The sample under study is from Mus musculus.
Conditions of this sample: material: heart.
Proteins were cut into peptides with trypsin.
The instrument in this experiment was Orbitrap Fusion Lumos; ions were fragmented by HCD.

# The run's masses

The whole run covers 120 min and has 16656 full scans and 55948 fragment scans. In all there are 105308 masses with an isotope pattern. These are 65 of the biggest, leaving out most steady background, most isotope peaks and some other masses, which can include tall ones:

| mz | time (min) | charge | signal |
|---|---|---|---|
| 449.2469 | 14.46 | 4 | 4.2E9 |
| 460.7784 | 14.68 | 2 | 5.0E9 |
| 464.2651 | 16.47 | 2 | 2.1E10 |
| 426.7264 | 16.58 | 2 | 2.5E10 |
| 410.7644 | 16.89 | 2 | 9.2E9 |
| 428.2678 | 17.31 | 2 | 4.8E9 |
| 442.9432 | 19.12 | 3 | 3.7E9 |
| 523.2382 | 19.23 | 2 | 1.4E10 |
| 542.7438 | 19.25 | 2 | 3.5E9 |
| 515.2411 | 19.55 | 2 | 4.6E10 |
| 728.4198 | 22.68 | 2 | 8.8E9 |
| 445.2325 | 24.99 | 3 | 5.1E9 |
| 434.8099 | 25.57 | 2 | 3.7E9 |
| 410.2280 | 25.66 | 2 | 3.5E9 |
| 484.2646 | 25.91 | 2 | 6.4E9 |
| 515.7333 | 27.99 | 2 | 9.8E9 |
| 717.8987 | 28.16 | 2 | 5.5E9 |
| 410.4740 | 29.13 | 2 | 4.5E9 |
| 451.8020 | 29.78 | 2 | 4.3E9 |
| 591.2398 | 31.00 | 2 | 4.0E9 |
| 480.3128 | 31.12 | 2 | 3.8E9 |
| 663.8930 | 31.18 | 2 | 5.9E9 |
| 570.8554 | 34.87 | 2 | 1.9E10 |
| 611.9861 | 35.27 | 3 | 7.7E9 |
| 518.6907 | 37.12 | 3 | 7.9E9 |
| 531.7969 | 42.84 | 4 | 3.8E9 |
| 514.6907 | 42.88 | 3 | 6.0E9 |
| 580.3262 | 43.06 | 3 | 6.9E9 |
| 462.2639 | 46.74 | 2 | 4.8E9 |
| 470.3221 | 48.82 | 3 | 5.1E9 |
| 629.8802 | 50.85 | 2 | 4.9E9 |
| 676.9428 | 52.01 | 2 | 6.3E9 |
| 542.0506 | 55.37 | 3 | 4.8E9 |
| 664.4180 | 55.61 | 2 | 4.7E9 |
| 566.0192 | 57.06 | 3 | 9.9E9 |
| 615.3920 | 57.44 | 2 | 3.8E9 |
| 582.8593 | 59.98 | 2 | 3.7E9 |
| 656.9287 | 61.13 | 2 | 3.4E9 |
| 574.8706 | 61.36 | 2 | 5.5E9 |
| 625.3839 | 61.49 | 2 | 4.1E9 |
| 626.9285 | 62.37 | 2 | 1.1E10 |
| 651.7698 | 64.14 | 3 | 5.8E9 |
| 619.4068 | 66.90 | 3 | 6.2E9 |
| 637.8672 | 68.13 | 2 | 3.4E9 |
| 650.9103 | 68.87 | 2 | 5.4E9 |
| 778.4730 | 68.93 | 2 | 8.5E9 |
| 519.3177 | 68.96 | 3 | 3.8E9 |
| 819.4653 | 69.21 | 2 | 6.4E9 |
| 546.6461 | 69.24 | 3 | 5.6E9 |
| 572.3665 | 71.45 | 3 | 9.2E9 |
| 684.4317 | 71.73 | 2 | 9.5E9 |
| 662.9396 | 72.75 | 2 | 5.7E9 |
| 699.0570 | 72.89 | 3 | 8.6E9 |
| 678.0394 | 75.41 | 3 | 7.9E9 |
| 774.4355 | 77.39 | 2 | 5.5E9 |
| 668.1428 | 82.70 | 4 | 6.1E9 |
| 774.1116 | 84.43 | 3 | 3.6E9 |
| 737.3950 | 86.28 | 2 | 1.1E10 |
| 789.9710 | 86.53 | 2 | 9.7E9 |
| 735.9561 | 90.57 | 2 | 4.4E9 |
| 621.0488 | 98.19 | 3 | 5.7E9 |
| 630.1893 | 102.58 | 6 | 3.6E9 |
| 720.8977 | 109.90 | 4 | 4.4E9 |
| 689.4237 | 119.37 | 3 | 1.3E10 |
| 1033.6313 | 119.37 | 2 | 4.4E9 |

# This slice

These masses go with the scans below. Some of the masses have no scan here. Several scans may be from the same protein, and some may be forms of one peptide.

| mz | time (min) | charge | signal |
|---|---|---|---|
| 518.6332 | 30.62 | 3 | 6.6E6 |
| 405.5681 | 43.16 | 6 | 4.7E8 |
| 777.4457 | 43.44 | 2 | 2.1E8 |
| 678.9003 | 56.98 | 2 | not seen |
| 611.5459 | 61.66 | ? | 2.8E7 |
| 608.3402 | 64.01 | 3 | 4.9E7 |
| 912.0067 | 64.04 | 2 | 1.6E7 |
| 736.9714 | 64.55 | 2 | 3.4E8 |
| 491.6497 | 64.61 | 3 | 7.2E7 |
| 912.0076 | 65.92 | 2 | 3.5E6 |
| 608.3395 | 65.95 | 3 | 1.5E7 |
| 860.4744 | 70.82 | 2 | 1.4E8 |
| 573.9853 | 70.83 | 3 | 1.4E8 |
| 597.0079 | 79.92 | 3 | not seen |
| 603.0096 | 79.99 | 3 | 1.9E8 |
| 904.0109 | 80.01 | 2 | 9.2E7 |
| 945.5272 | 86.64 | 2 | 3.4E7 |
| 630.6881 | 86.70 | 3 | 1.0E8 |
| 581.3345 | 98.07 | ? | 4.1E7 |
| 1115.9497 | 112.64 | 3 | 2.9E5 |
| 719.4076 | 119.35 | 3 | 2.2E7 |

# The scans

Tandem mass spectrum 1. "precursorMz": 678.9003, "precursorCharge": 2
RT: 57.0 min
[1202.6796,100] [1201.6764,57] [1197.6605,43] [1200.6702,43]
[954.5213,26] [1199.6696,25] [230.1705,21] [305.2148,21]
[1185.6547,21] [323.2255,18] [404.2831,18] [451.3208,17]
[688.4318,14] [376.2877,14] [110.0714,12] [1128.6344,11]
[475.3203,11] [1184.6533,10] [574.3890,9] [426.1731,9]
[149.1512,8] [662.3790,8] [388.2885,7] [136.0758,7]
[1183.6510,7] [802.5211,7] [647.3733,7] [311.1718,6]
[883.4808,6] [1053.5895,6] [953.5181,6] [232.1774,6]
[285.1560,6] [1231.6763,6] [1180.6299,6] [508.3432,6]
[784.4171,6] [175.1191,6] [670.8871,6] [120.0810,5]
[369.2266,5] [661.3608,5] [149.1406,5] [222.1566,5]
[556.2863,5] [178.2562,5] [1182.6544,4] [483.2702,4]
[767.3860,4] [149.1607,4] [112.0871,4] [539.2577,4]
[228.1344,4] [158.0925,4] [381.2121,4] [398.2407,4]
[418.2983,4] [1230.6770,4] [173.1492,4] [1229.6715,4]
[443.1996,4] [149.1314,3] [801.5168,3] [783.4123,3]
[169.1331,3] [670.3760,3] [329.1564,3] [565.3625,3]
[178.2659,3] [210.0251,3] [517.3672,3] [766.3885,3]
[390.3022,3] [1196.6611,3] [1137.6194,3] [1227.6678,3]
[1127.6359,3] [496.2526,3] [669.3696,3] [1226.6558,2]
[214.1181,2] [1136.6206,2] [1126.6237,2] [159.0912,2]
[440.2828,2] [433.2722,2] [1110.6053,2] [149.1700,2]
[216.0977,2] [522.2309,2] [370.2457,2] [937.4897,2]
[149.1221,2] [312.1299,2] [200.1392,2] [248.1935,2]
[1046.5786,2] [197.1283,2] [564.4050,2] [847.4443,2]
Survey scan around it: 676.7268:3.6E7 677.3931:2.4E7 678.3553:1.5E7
Interpreted peaks:
  175.1191 y(1) +R
  329.1564 y(3) +N(-17.03)G
  443.1996 y(4) +N
  556.2863 y(5) +L
  669.3696 y(6) +I
  783.4123 y(7) +N
  953.5181 y(9) +AV
  404.2831 b(1) +(+304.21)-V
  475.3203 b(2) +A
  574.3890 b(3) +V
  688.4318 b(4) +N
  801.5168 b(5) +I
  158.0925 y(1)-17
  312.1299 y(3)-17
  426.1731 y(4)-17
  539.2577 y(5)-17
  766.3885 y(7)-17
  376.2877 a(1)
  112.0871 immonium R-17
  305.2148 whole tag
Suggested sequence: (+304.21)-VAVNILNN(-17.03)GR (fair, 65%); else (+304.21)-VAVNILN(-17.03)NGR (speculative, 5%)
Localization is not certain.

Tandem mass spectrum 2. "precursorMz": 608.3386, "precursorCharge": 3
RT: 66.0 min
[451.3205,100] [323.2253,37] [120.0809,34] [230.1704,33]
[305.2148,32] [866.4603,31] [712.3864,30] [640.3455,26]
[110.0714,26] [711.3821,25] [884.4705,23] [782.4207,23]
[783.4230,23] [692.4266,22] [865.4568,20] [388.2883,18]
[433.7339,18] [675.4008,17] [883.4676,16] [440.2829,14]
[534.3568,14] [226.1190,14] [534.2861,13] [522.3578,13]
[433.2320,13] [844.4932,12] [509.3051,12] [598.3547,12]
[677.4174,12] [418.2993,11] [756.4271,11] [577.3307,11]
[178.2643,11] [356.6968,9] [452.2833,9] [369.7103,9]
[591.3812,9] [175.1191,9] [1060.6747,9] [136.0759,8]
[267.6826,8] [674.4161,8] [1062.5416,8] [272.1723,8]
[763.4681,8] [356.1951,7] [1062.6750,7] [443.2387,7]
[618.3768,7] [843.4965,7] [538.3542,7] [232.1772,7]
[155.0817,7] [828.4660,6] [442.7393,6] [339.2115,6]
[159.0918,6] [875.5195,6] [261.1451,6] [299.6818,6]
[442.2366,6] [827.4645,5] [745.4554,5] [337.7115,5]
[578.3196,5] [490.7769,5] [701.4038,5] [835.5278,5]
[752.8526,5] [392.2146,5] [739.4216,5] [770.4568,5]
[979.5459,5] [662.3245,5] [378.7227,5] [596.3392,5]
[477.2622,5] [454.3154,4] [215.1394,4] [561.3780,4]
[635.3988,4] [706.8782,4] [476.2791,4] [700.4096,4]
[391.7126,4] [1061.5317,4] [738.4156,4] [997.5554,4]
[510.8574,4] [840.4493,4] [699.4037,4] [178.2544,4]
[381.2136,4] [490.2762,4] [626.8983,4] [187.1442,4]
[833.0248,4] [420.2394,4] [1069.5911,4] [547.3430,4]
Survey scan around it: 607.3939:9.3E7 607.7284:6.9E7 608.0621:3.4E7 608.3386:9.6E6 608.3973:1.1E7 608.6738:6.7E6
Interpreted peaks:
  451.3205 y(1) +K(+304.21)
  598.3547 y(2) +M(+15.99)
  299.6818 y(2)(2+)
  699.4037 y(3) +T
  756.4271 y(4) +G
  827.4645 y(5) +A
  452.2833 b(1) +(+304.21)-F
  509.3051 b(2) +G
  640.3455 b(3) +M
  711.3821 b(4) +A
  782.4207 b(5) +A
  883.4676 b(6) +T
  534.3568 y(2)-64
  267.6826 y(2)-64(2+)
  692.4266 y(4)-64
  738.4156 y(4)-18
  369.7103 y(4)-18(2+)
  763.4681 y(5)-64
  865.4568 b(6)-18
  120.0809 immonium F
  305.2148 whole tag
  783.4230 b(5) iso1
Suggested sequence: (+304.21)-FGMAATLAGTM(+15.99)K(+304.21) (firm, 99%)

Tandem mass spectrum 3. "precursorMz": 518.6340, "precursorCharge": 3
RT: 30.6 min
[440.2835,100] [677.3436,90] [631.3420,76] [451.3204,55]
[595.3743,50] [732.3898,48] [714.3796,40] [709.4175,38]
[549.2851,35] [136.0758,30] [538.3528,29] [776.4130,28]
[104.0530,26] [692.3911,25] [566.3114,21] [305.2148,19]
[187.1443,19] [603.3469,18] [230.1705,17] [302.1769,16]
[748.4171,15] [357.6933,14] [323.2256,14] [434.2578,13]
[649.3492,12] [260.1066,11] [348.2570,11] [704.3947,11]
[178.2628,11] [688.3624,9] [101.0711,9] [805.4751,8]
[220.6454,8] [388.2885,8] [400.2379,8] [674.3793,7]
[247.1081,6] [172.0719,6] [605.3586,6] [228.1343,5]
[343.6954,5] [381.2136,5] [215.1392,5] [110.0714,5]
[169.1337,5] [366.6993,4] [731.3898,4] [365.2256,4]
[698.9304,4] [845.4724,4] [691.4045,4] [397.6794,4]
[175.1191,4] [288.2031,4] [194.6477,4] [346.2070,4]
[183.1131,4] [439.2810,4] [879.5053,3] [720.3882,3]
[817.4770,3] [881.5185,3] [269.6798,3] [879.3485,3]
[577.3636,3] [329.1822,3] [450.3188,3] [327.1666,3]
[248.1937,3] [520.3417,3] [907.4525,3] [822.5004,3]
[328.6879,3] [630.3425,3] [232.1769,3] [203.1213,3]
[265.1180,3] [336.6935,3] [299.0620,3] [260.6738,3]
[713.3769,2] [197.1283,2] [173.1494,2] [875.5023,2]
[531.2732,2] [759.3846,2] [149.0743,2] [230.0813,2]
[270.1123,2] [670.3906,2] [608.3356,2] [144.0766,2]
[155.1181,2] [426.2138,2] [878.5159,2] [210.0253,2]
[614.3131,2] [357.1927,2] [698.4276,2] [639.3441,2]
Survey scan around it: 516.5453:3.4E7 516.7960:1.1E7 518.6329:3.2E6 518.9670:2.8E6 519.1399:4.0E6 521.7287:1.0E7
Interpreted peaks:
  451.3204 y(1) +K(+304.21)
  538.3528 y(2) +S
  269.6798 y(2)(2+)
  595.3743 y(3) +G
  709.4175 y(4) +N
  822.5004 y(5) +L
  631.3420 b(2) +(+304.21)-YY
  732.3898 b(3) +T
  845.4724 b(4) +L
  520.3417 y(2)-18
  260.6738 y(2)-18(2+)
  577.3636 y(3)-18
  691.4045 y(4)-18
  692.3911 y(4)-17
  346.2070 y(4)-18(2+)
  805.4751 y(5)-17
  714.3796 b(3)-18
  440.2835 a(1)
  603.3469 a(2)
  704.3947 a(3)
  817.4770 a(4)
  144.0766 internal NG-28
  172.0719 internal NG
  187.1443 internal TL-28
  197.1283 internal TL-18
  215.1392 internal TL
  228.1343 internal LN
  247.1081 internal YT-18
  265.1180 internal YT
  329.1822 internal TLN
  136.0758 immonium Y
  305.2148 whole tag
Suggested sequence: (+304.21)-YYTLNGSK(+304.21) (firm, 99%)

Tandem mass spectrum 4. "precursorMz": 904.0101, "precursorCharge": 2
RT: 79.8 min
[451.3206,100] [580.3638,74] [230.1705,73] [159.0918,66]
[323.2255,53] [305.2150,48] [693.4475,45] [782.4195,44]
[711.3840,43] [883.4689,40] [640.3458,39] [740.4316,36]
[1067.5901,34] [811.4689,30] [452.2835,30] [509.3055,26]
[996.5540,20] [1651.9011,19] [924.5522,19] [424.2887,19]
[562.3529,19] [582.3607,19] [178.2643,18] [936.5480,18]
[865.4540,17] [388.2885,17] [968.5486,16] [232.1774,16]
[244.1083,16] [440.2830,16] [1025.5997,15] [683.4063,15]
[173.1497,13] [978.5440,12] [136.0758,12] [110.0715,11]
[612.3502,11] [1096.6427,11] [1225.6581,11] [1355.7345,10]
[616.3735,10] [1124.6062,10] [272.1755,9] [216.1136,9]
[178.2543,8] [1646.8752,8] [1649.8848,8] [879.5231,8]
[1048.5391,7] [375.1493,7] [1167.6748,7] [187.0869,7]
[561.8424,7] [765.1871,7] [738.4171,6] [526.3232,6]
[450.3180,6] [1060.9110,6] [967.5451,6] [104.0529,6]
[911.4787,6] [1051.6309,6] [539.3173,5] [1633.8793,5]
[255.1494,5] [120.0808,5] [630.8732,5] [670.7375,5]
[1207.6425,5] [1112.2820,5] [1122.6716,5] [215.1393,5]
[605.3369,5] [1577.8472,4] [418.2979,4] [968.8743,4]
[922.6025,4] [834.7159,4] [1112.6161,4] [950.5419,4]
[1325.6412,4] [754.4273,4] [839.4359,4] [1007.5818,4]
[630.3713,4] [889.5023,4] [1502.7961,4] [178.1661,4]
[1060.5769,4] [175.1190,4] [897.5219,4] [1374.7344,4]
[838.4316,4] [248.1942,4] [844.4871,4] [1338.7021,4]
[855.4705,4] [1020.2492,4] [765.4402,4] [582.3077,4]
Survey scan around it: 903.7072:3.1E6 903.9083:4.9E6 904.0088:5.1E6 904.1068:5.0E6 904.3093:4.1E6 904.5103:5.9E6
Compared with scan 2, the neutral mass is about 15.99 Da lighter. Shared peaks include scan 2's b(1), b(2), b(3), b(4), b(5), b(6) and y(1). Moved by the same mass: that scan's y(2) to 582.3607, y(3) to 683.4063, y(4) to 740.4316, y(5) to 811.4689.
Interpreted peaks:
  451.3206 y(1) +K(+304.21)
  582.3607 y(2) +M
  683.4063 y(3) +T
  740.4316 y(4) +G
  811.4689 y(5) +A
  924.5522 y(6) +L
  1025.5997 y(7) +T
  1096.6427 y(8) +A
  1167.6748 y(9) +A
  1355.7345 y(11) +GM
  452.2835 b(1) +(+304.21)-F
  509.3055 b(2) +G
  640.3458 b(3) +M
  711.3840 b(4) +A
  782.4195 b(5) +A
  883.4689 b(6) +T
  996.5540 b(7) +L
  1067.5901 b(8) +A
  1124.6062 b(9) +G
  1225.6581 b(10) +T
  1007.5818 y(7)-18
  865.4540 b(6)-18
  978.5440 b(7)-18
  1207.6425 b(10)-18
  424.2887 a(1)
  612.3502 a(3)
  754.4273 a(5)
  855.4705 a(6)
  215.1393 internal TL
  104.0529 immonium M
  120.0808 immonium F
  305.2150 whole tag
Suggested sequence: (+304.21)-FGMAATLAGTMK(+304.21) (firm, 99%)

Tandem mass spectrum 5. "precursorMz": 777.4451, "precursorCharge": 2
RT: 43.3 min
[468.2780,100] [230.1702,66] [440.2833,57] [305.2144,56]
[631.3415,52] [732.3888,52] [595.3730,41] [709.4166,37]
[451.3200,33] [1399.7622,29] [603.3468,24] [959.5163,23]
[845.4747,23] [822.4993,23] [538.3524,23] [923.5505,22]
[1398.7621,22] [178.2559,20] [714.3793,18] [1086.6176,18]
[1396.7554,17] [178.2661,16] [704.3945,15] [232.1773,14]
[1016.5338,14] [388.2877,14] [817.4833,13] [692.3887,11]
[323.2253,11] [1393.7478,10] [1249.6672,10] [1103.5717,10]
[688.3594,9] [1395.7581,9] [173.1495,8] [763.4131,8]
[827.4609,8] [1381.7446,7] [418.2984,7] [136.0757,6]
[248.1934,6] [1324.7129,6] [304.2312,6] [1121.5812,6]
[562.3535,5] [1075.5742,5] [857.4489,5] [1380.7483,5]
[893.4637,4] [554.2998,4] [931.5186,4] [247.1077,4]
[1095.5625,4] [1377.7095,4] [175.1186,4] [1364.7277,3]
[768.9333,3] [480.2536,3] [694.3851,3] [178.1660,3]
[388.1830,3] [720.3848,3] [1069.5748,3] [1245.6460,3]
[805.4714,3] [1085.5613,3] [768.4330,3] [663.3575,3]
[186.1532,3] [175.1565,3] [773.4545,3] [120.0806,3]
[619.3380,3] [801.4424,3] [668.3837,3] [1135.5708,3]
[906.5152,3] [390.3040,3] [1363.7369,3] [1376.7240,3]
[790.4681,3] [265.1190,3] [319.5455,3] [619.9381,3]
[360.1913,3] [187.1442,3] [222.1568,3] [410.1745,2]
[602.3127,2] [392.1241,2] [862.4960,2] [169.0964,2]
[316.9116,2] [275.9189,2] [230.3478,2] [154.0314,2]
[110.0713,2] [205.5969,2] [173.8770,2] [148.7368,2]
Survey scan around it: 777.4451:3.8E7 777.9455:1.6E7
Same neutral mass as scan 3, at another charge, but 13 min later. Recurring here: that scan's b(2), b(3), b(4), y(1), y(2), y(3), y(4) and y(5).
Interpreted peaks:
  451.3200 y(1) +K(+304.21)
  538.3524 y(2) +S
  595.3730 y(3) +G
  709.4166 y(4) +N
  822.4993 y(5) +L
  923.5505 y(6) +T
  1086.6176 y(7) +Y
  468.2780 b(1) +(+304.21)-Y
  631.3415 b(2) +Y
  732.3888 b(3) +T
  845.4747 b(4) +L
  959.5163 b(5) +N
  1016.5338 b(6) +G
  1103.5717 b(7) +S
  692.3887 y(4)-17
  805.4714 y(5)-17
  906.5152 y(6)-17
  714.3793 b(3)-18
  827.4609 b(4)-18
  1085.5613 b(7)-18
  440.2833 a(1)
  603.3468 a(2)
  704.3945 a(3)
  817.4833 a(4)
  931.5186 a(5)
  1075.5742 a(7)
  768.4330 prec-18(2+)
  768.9333 prec-17(2+)
  247.1077 internal YT-18
  265.1190 internal YT
  136.0757 immonium Y
  305.2144 whole tag
Suggested sequence: (+304.21)-YYTLNGSK(+304.21) (firm, 99%)

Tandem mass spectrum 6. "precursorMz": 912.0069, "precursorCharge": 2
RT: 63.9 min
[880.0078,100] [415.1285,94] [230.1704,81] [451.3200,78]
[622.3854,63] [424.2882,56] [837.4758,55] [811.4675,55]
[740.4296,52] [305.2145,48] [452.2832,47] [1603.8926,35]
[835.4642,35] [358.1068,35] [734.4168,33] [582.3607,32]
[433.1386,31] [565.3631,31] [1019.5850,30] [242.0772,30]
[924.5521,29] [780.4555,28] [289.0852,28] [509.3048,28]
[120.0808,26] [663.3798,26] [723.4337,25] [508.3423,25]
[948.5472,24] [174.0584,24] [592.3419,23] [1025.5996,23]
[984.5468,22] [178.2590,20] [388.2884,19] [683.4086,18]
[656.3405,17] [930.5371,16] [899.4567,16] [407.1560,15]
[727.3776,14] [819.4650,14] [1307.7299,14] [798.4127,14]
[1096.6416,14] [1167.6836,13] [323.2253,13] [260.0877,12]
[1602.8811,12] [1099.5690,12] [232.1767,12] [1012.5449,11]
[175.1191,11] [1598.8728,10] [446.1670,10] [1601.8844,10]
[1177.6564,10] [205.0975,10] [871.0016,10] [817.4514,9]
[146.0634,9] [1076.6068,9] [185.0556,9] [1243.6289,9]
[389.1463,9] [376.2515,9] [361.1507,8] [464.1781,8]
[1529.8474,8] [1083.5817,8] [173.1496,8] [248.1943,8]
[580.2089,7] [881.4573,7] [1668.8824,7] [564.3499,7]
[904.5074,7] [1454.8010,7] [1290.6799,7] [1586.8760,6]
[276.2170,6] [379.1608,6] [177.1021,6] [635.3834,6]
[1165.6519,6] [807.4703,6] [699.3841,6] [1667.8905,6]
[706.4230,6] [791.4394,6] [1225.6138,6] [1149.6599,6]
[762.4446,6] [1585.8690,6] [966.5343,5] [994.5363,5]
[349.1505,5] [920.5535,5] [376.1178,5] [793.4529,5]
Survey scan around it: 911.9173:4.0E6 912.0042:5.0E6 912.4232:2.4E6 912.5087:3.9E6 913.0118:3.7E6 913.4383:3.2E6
Same neutral mass as scan 2, in a different charge state, but 2 min earlier. A modification may sit on another residue here, which would move the fragments between the two sites. Shared peaks include that scan's b(1), b(2) and y(1).
Interpreted peaks:
  451.3200 y(1) +K(+304.21)
  582.3607 y(2) +M
  683.4086 y(3) +T
  740.4296 y(4) +G
  811.4675 y(5) +A
  924.5521 y(6) +L
  1025.5996 y(7) +T
  1096.6416 y(8) +A
  1167.6836 y(9) +A
  452.2832 b(1) +(+304.21)-F
  509.3048 b(2) +G
  656.3405 b(3) +M(+15.99)
  727.3776 b(4) +A
  798.4127 b(5) +A
  899.4567 b(6) +T
  1012.5449 b(7) +L
  1083.5817 b(8) +A
  564.3499 y(2)-18
  793.4529 y(5)-18
  1149.6599 y(9)-18
  1307.7299 y(11)-64
  592.3419 b(3)-64
  663.3798 b(4)-64
  734.4168 b(5)-64
  835.4642 b(6)-64
  881.4573 b(6)-18
  948.5472 b(7)-64
  994.5363 b(7)-18
  1019.5850 b(8)-64
  1076.6068 b(9)-64
  1177.6564 b(10)-64
  424.2882 a(1)
  699.3841 a(4)
  984.5468 a(7)
  880.0078 prec-64(2+)
  120.0808 immonium F
  305.2145 whole tag
Suggested sequence: (+304.21)-FGM(+15.99)AATLAGTMK(+304.21) (firm, 99%)

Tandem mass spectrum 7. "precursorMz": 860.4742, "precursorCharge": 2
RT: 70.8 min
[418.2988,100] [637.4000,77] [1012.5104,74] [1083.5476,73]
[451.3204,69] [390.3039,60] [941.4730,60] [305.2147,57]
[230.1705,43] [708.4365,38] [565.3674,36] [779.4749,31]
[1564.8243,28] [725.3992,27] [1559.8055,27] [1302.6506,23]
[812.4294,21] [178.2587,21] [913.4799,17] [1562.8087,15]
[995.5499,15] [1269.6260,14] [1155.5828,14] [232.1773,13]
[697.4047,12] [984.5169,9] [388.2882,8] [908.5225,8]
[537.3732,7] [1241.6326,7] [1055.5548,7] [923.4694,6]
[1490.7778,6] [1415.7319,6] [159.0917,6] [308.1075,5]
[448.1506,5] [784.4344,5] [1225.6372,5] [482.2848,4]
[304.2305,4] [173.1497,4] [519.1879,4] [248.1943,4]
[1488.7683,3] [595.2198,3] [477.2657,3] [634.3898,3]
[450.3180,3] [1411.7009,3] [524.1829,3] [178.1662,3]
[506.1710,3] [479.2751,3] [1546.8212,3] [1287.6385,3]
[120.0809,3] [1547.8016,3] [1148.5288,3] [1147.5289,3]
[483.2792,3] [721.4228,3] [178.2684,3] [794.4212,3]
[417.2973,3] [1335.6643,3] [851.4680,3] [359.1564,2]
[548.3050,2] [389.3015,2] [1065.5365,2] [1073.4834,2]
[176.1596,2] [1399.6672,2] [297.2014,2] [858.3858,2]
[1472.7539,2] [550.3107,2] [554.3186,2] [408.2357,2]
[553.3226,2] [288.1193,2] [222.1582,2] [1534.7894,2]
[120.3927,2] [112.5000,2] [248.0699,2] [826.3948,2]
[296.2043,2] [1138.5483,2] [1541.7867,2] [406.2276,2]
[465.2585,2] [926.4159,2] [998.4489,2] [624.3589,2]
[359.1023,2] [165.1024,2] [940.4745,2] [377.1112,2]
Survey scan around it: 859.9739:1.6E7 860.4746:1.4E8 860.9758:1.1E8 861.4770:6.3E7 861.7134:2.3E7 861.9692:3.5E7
Interpreted peaks:
  451.3204 y(1) +K(+304.21)
  637.4000 y(2) +W
  708.4365 y(3) +A
  779.4749 y(4) +A
  908.5225 y(5) +E
  995.5499 y(6) +S
  1155.5828 y(7) +C(+57.02)
  1302.6506 y(8) +F
  418.2988 b(1) +(+304.21)-I
  565.3674 b(2) +F
  725.3992 b(3) +C(+57.02)
  812.4294 b(4) +S
  941.4730 b(5) +E
  1012.5104 b(6) +A
  1083.5476 b(7) +A
  1269.6260 b(8) +W
  1138.5483 y(7)-17
  794.4212 b(4)-18
  923.4694 b(5)-18
  1065.5365 b(7)-18
  390.3039 a(1)
  537.3732 a(2)
  697.4047 a(3)
  784.4344 a(4)
  913.4799 a(5)
  984.5169 a(6)
  1055.5548 a(7)
  1241.6326 a(8)
  851.4680 prec-18(2+)
  248.0699 internal C(+57.02)S
  288.1193 internal SEA
  308.1075 internal FC(+57.02)
  359.1023 internal C(+57.02)SE-18
  359.1564 internal SEAA
  377.1112 internal C(+57.02)SE
  448.1506 internal C(+57.02)SEA
  524.1829 internal FC(+57.02)SE
  120.0809 immonium F
  159.0917 immonium W
  305.2147 whole tag
Suggested sequence: (+304.21)-IFC(+57.02)SEAAWK(+304.21) (firm, 99%)

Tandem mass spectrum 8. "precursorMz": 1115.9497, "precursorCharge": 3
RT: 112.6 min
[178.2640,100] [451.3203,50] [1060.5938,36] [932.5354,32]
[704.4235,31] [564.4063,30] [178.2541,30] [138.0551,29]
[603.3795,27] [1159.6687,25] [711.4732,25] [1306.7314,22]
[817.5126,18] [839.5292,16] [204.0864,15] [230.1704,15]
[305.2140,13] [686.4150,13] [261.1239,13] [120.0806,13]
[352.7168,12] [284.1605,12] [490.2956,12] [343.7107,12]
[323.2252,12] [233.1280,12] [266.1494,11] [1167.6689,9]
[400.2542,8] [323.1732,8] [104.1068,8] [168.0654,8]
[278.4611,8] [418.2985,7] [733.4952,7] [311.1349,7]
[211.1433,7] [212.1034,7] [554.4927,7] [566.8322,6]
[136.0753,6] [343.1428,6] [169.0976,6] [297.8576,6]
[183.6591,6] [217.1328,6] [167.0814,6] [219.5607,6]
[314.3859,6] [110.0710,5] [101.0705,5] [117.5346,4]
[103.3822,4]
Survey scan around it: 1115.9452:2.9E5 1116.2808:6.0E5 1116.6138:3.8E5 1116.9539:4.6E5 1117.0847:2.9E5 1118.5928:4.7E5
Interpreted peaks:
  451.3203 y(1) +K(+304.21)
  564.4063 y(2) +L
  711.4732 y(3) +F
  839.5292 y(4) +Q
  1167.6689 y(7) +EQA
  490.2956 b(2) +(+304.21)-GQ
  603.3795 b(3) +L
  704.4235 b(4) +T
  817.5126 b(5) +I
  932.5354 b(6) +D
  1060.5938 b(7) +Q
  1159.6687 b(8) +V
  1306.7314 b(9) +F
  686.4150 b(4)-18
  233.1280 internal PY-28
  261.1239 internal PY
  266.1494 internal PSV-18
  284.1605 internal PSV
  101.0705 immonium Q
  120.0806 immonium F
  136.0753 immonium Y
  305.2140 whole tag
Suggested sequence: (+304.21)-GQLTIDQVFPYPSVLSEEQAQFLK(+304.21) (firm, 99%)

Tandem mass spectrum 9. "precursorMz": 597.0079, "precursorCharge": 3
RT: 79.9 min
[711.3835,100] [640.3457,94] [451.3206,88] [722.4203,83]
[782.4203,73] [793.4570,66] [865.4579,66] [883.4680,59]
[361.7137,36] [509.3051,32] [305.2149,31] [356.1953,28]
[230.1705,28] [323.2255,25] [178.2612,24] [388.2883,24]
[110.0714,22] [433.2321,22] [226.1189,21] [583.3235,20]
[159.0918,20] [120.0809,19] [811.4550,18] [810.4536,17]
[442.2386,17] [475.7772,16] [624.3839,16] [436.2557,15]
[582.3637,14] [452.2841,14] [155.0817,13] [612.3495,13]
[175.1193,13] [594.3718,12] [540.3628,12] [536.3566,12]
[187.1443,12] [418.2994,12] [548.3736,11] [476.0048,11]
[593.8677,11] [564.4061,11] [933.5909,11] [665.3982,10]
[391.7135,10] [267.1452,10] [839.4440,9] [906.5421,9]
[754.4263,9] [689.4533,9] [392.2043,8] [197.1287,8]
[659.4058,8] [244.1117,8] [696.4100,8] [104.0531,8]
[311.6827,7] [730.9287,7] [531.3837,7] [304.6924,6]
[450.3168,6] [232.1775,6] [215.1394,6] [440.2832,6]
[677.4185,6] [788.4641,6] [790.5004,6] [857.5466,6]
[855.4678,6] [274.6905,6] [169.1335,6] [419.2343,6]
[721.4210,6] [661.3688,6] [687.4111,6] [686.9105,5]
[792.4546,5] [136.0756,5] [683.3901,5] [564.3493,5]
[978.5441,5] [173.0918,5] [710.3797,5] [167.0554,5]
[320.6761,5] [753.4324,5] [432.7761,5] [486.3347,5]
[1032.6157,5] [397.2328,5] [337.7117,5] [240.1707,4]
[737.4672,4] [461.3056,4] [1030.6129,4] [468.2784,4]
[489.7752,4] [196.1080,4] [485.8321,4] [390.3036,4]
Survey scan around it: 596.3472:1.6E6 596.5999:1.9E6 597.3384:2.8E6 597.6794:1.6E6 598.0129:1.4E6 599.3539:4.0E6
Relative to scan 4, the neutral mass is about 18.00 Da lighter. Recurring here: scan 4's b(1), b(2), b(3), b(4), b(5), b(6), y(1) and y(2). Shifted by that mass: scan 4's y(3) to 665.3982, y(4) to 722.4203, y(5) to 793.4570, y(6) to 906.5421.
Interpreted peaks:
  451.3206 y(1) +K(+304.21)
  582.3637 y(2) +M
  665.3982 y(3) +T(-18.01)
  722.4203 y(4) +G
  361.7137 y(4)(2+)
  793.4570 y(5) +A
  397.2328 y(5)(2+)
  906.5421 y(6) +L
  452.2841 b(1) +(+304.21)-F
  509.3051 b(2) +G
  640.3457 b(3) +M
  711.3835 b(4) +A
  782.4203 b(5) +A
  883.4680 b(6) +T
  564.3493 y(2)-18
  865.4579 b(6)-18
  978.5441 b(7)-18
  612.3495 a(3)
  683.3901 a(4)
  754.4263 a(5)
  855.4678 a(6)
  155.0817 internal AT-18
  173.0918 internal AT
  187.1443 internal TL-28
  197.1287 internal TL-18
  215.1394 internal TL
  104.0531 immonium M
  120.0809 immonium F
  305.2149 whole tag
Suggested sequence: (+304.21)-FGMAATLAGT(-18.01)MK(+304.21) (good, 90%)

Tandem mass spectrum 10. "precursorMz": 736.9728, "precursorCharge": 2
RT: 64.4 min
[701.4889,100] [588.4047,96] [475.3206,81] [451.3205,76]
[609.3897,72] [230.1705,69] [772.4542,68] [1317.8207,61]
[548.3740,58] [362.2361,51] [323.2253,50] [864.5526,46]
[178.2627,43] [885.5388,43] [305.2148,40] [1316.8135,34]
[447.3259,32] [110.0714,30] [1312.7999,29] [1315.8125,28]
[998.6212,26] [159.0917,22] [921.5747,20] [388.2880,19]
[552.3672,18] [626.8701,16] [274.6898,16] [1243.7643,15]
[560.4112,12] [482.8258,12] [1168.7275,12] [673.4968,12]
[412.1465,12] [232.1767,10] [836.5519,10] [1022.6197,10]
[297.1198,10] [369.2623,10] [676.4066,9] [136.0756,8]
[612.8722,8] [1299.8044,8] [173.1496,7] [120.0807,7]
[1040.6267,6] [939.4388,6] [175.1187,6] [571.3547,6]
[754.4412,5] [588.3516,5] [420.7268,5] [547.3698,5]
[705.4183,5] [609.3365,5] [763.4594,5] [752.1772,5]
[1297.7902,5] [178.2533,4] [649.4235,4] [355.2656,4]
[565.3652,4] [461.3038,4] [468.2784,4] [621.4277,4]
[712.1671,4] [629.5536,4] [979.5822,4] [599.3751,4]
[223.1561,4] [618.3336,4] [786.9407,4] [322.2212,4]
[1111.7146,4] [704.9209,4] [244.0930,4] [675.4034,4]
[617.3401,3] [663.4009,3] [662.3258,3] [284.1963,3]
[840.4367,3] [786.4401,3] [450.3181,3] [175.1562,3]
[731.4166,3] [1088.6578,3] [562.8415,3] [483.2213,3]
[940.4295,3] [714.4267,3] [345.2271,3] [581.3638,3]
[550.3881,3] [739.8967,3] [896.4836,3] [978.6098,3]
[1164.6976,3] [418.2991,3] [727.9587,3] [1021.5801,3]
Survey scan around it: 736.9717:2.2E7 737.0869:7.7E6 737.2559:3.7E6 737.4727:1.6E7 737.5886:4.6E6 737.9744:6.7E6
Interpreted peaks:
  451.3205 y(1) +K(+304.21)
  552.3672 y(2) +T
  609.3897 y(3) +G
  772.4542 y(4) +Y
  885.5388 y(5) +L
  998.6212 y(6) +L
  1111.7146 y(7) +I
  362.2361 b(1) +(+304.21)-G
  475.3206 b(2) +I
  588.4047 b(3) +L
  701.4889 b(4) +L
  864.5526 b(5) +Y
  921.5747 b(6) +G
  1022.6197 b(7) +T
  754.4412 y(4)-18
  447.3259 a(2)
  560.4112 a(3)
  673.4968 a(4)
  836.5519 a(5)
  727.9587 prec-18(2+)
  136.0756 immonium Y
  305.2148 whole tag
Suggested sequence: (+304.21)-GILLYGTK(+304.21) (firm, 99%)

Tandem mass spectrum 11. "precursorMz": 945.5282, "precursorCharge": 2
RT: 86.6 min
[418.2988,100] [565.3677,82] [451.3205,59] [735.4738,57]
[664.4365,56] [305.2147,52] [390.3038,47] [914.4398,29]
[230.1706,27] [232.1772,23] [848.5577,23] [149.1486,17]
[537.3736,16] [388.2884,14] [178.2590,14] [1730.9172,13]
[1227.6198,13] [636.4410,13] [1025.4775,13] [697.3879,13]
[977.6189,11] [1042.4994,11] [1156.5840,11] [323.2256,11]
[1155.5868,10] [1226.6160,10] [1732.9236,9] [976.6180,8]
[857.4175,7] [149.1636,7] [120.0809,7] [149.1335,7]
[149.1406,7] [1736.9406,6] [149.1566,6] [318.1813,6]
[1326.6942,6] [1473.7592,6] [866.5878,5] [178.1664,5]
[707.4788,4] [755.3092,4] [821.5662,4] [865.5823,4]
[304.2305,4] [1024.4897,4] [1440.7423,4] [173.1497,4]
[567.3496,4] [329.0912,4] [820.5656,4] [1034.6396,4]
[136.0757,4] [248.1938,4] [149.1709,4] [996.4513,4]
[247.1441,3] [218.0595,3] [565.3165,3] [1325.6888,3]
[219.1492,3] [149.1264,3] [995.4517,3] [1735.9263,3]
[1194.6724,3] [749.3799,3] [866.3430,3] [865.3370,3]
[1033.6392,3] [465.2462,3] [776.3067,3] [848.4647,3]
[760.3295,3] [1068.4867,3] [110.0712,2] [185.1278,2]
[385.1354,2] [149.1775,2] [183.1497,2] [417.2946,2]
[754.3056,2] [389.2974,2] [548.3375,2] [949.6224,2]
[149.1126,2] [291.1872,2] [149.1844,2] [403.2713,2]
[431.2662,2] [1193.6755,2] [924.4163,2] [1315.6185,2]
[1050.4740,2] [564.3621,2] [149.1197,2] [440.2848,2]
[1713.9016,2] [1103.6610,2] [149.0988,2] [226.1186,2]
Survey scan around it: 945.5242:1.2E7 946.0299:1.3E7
Interpreted peaks:
  451.3205 y(1) +K(+304.21)
  697.3879 y(3) +MD
  857.4175 y(4) +C(+57.02)
  914.4398 y(5) +G
  1042.4994 y(6) +Q
  1155.5868 y(7) +L
  1226.6160 y(8) +A
  1325.6888 y(9) +V
  418.2988 b(1) +(+304.21)-L
  565.3677 b(2) +F
  664.4365 b(3) +V
  735.4738 b(4) +A
  848.5577 b(5) +L
  976.6180 b(6) +Q
  1033.6392 b(7) +G
  1193.6755 b(8) +C(+57.02)
  548.3375 y(2)-18
  1024.4897 y(6)-18
  1025.4775 y(6)-17
  390.3038 a(1)
  537.3736 a(2)
  636.4410 a(3)
  707.4788 a(4)
  820.5656 a(5)
  185.1278 internal AL
  218.0595 internal GC(+57.02)
  219.1492 internal FV-28
  247.1441 internal FV
  318.1813 internal FVA
  431.2662 internal FVAL
  120.0809 immonium F
  305.2147 whole tag
  821.5662 a(5) iso1
  1156.5840 y(7) iso1
  1194.6724 b(8) iso1
  1227.6198 y(8) iso1
Suggested sequence: (+304.21)-LFVALQGC(+57.02)MDK(+304.21) (firm, 99%)

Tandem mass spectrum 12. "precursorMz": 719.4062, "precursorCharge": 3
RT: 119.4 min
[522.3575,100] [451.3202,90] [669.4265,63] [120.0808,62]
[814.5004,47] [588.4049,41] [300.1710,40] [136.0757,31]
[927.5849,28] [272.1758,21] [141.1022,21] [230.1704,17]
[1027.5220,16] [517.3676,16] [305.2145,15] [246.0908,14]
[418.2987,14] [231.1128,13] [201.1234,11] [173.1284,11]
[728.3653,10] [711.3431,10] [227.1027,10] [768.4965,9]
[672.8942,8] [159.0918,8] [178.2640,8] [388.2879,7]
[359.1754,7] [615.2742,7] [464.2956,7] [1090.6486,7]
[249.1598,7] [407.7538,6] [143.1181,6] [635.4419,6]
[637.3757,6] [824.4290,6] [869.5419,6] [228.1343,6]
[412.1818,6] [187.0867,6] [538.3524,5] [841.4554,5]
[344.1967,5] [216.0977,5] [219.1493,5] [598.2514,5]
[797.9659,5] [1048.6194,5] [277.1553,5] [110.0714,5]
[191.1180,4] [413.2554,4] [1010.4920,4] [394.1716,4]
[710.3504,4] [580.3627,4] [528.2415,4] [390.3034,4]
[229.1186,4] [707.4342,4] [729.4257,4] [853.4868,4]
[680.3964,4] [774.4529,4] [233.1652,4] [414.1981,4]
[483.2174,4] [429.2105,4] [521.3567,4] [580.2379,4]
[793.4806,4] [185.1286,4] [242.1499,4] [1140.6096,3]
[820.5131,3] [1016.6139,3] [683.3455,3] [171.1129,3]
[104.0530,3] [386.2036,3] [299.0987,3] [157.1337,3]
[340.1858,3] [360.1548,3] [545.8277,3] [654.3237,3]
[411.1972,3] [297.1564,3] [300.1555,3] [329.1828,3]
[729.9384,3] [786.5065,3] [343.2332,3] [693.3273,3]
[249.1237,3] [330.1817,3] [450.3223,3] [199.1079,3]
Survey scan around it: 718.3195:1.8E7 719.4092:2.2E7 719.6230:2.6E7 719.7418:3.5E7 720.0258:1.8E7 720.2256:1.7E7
Interpreted peaks:
  451.3202 y(1) +K(+304.21)
  522.3575 y(2) +A
  669.4265 y(3) +F
  768.4965 y(4) +V
  869.5419 y(5) +T
  1016.6139 y(6) +F
  300.1710 b(2) +IW
  413.2554 b(3) +I
  841.4554 b(8)
  1027.5220 b(10) +AD
  1140.6096 b(11) +I
  654.3237 b(6)-17
  711.3431 b(7)-17
  824.4290 b(8)-17
  1010.4920 b(10)-17
  272.1758 a(2)
  143.1181 internal GL-28
  157.1337 internal LA-28
  171.1129 internal GL
  173.1284 internal IS-28
  185.1286 internal LA
  201.1234 internal IS
  228.1343 internal GGL
  229.1186 internal DI
  231.1128 internal FT-18
  242.1499 internal GLA
  249.1237 internal FT
  300.1555 internal LAD
  120.0808 immonium F
  159.0918 immonium W
  305.2145 whole tag
Suggested sequence: IWISNGGLADIFTVFAK(+304.21) (firm, 99%)

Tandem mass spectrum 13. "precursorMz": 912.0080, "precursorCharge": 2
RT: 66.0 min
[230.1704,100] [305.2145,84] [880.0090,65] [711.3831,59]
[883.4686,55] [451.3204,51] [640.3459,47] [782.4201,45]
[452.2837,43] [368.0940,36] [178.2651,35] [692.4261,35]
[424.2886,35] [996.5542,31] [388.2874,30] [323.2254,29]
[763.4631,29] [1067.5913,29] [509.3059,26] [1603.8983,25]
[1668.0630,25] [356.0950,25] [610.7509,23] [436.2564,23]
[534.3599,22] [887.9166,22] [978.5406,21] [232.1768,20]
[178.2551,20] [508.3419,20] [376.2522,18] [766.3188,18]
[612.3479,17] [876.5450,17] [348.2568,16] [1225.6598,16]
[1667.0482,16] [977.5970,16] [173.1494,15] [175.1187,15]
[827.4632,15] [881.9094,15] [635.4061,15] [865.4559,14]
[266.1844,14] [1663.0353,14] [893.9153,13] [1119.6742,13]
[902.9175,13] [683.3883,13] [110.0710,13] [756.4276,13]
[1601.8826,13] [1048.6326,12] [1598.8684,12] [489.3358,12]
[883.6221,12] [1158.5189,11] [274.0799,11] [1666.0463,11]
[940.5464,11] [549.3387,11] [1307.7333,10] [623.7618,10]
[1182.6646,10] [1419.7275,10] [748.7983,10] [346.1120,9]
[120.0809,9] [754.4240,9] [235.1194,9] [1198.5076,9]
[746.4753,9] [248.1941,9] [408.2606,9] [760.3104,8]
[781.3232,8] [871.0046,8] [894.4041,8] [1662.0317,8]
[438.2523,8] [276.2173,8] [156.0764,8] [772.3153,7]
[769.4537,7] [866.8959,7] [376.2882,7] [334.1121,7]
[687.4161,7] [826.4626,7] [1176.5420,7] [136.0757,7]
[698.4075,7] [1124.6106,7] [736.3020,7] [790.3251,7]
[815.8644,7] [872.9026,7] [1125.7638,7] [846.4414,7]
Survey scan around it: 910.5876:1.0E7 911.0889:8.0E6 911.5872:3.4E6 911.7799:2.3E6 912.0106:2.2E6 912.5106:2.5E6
The same precursor as scan 6, but 2 min later. A modification may sit on another residue here, which would move the fragments between the two sites. The peaks in common include that scan's b(1), b(2) and y(1).
Interpreted peaks:
  451.3204 y(1) +K(+304.21)
  756.4276 y(4) +GTM(+15.99)
  827.4632 y(5) +A
  940.5464 y(6) +L
  452.2837 b(1) +(+304.21)-F
  509.3059 b(2) +G
  640.3459 b(3) +M
  711.3831 b(4) +A
  782.4201 b(5) +A
  883.4686 b(6) +T
  996.5542 b(7) +L
  1067.5913 b(8) +A
  1124.6106 b(9) +G
  1225.6598 b(10) +T
  534.3599 y(2)-64
  635.4061 y(3)-64
  692.4261 y(4)-64
  763.4631 y(5)-64
  876.5450 y(6)-64
  977.5970 y(7)-64
  1048.6326 y(8)-64
  1119.6742 y(9)-64
  1307.7333 y(11)-64
  865.4559 b(6)-18
  978.5406 b(7)-18
  424.2886 a(1)
  612.3479 a(3)
  683.3883 a(4)
  754.4240 a(5)
  880.0090 prec-64(2+)
  120.0809 immonium F
  305.2145 whole tag
Suggested sequence: (+304.21)-FGMAATLAGTM(+15.99)K(+304.21) (firm, 99%)

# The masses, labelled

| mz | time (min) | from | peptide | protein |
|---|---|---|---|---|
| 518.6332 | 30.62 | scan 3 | (+304.21)-YYTLNGSK(+304.21) | Acadvl |
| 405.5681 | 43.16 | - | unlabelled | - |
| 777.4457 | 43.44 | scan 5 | (+304.21)-YYTLNGSK(+304.21) | Acadvl |
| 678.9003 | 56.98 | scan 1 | (+304.21)-VAVNILNN(-17.03)GR (uncertain) | Acadvl, if the peptide is right |
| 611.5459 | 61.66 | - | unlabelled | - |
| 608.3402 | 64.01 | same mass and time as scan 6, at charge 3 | (+304.21)-FGM(+15.99)AATLAGTMK(+304.21) | Acadvl |
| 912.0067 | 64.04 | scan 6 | (+304.21)-FGM(+15.99)AATLAGTMK(+304.21) | Acadvl |
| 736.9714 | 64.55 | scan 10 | (+304.21)-GILLYGTK(+304.21) | Acadvl |
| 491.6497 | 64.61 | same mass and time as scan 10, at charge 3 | (+304.21)-GILLYGTK(+304.21) | Acadvl |
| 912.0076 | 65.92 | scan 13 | (+304.21)-FGMAATLAGTM(+15.99)K(+304.21) | Acadvl |
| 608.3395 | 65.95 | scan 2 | (+304.21)-FGMAATLAGTM(+15.99)K(+304.21) | Acadvl |
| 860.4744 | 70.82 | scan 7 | (+304.21)-IFC(+57.02)SEAAWK(+304.21) | Acadvl |
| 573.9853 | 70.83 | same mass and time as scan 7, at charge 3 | (+304.21)-IFC(+57.02)SEAAWK(+304.21) | Acadvl |
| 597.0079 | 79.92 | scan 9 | (+304.21)-FGMAATLAGT(-18.01)MK(+304.21) | Acadvl |
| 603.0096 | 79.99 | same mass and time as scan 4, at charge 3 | (+304.21)-FGMAATLAGTMK(+304.21) | Acadvl |
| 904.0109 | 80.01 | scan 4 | (+304.21)-FGMAATLAGTMK(+304.21) | Acadvl |
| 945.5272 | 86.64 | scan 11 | (+304.21)-LFVALQGC(+57.02)MDK(+304.21) | Acadvl |
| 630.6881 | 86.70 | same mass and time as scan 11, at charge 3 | (+304.21)-LFVALQGC(+57.02)MDK(+304.21) | Acadvl |
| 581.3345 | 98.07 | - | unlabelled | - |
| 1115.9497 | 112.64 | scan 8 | (+304.21)-GQLTIDQVFPYPSVLSEEQAQFLK(+304.21) | Acadvl |
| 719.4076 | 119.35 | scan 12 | IWISNGGLADIFTVFAK(+304.21) | Acadvl |

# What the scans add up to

- Scans 2, 3, 4, 5, 6, 7, 8, 9, 10, 11, 12 and 13: 7 peptides of Very long-chain specific acyl-CoA dehydrogenase, mitochondrial (Acadvl, P50544). These scans cover residues 81-104, 189-196, 241-265, 343-354, 421-429 and 471-481 of its 656 residues. Scan 1 may belong here too.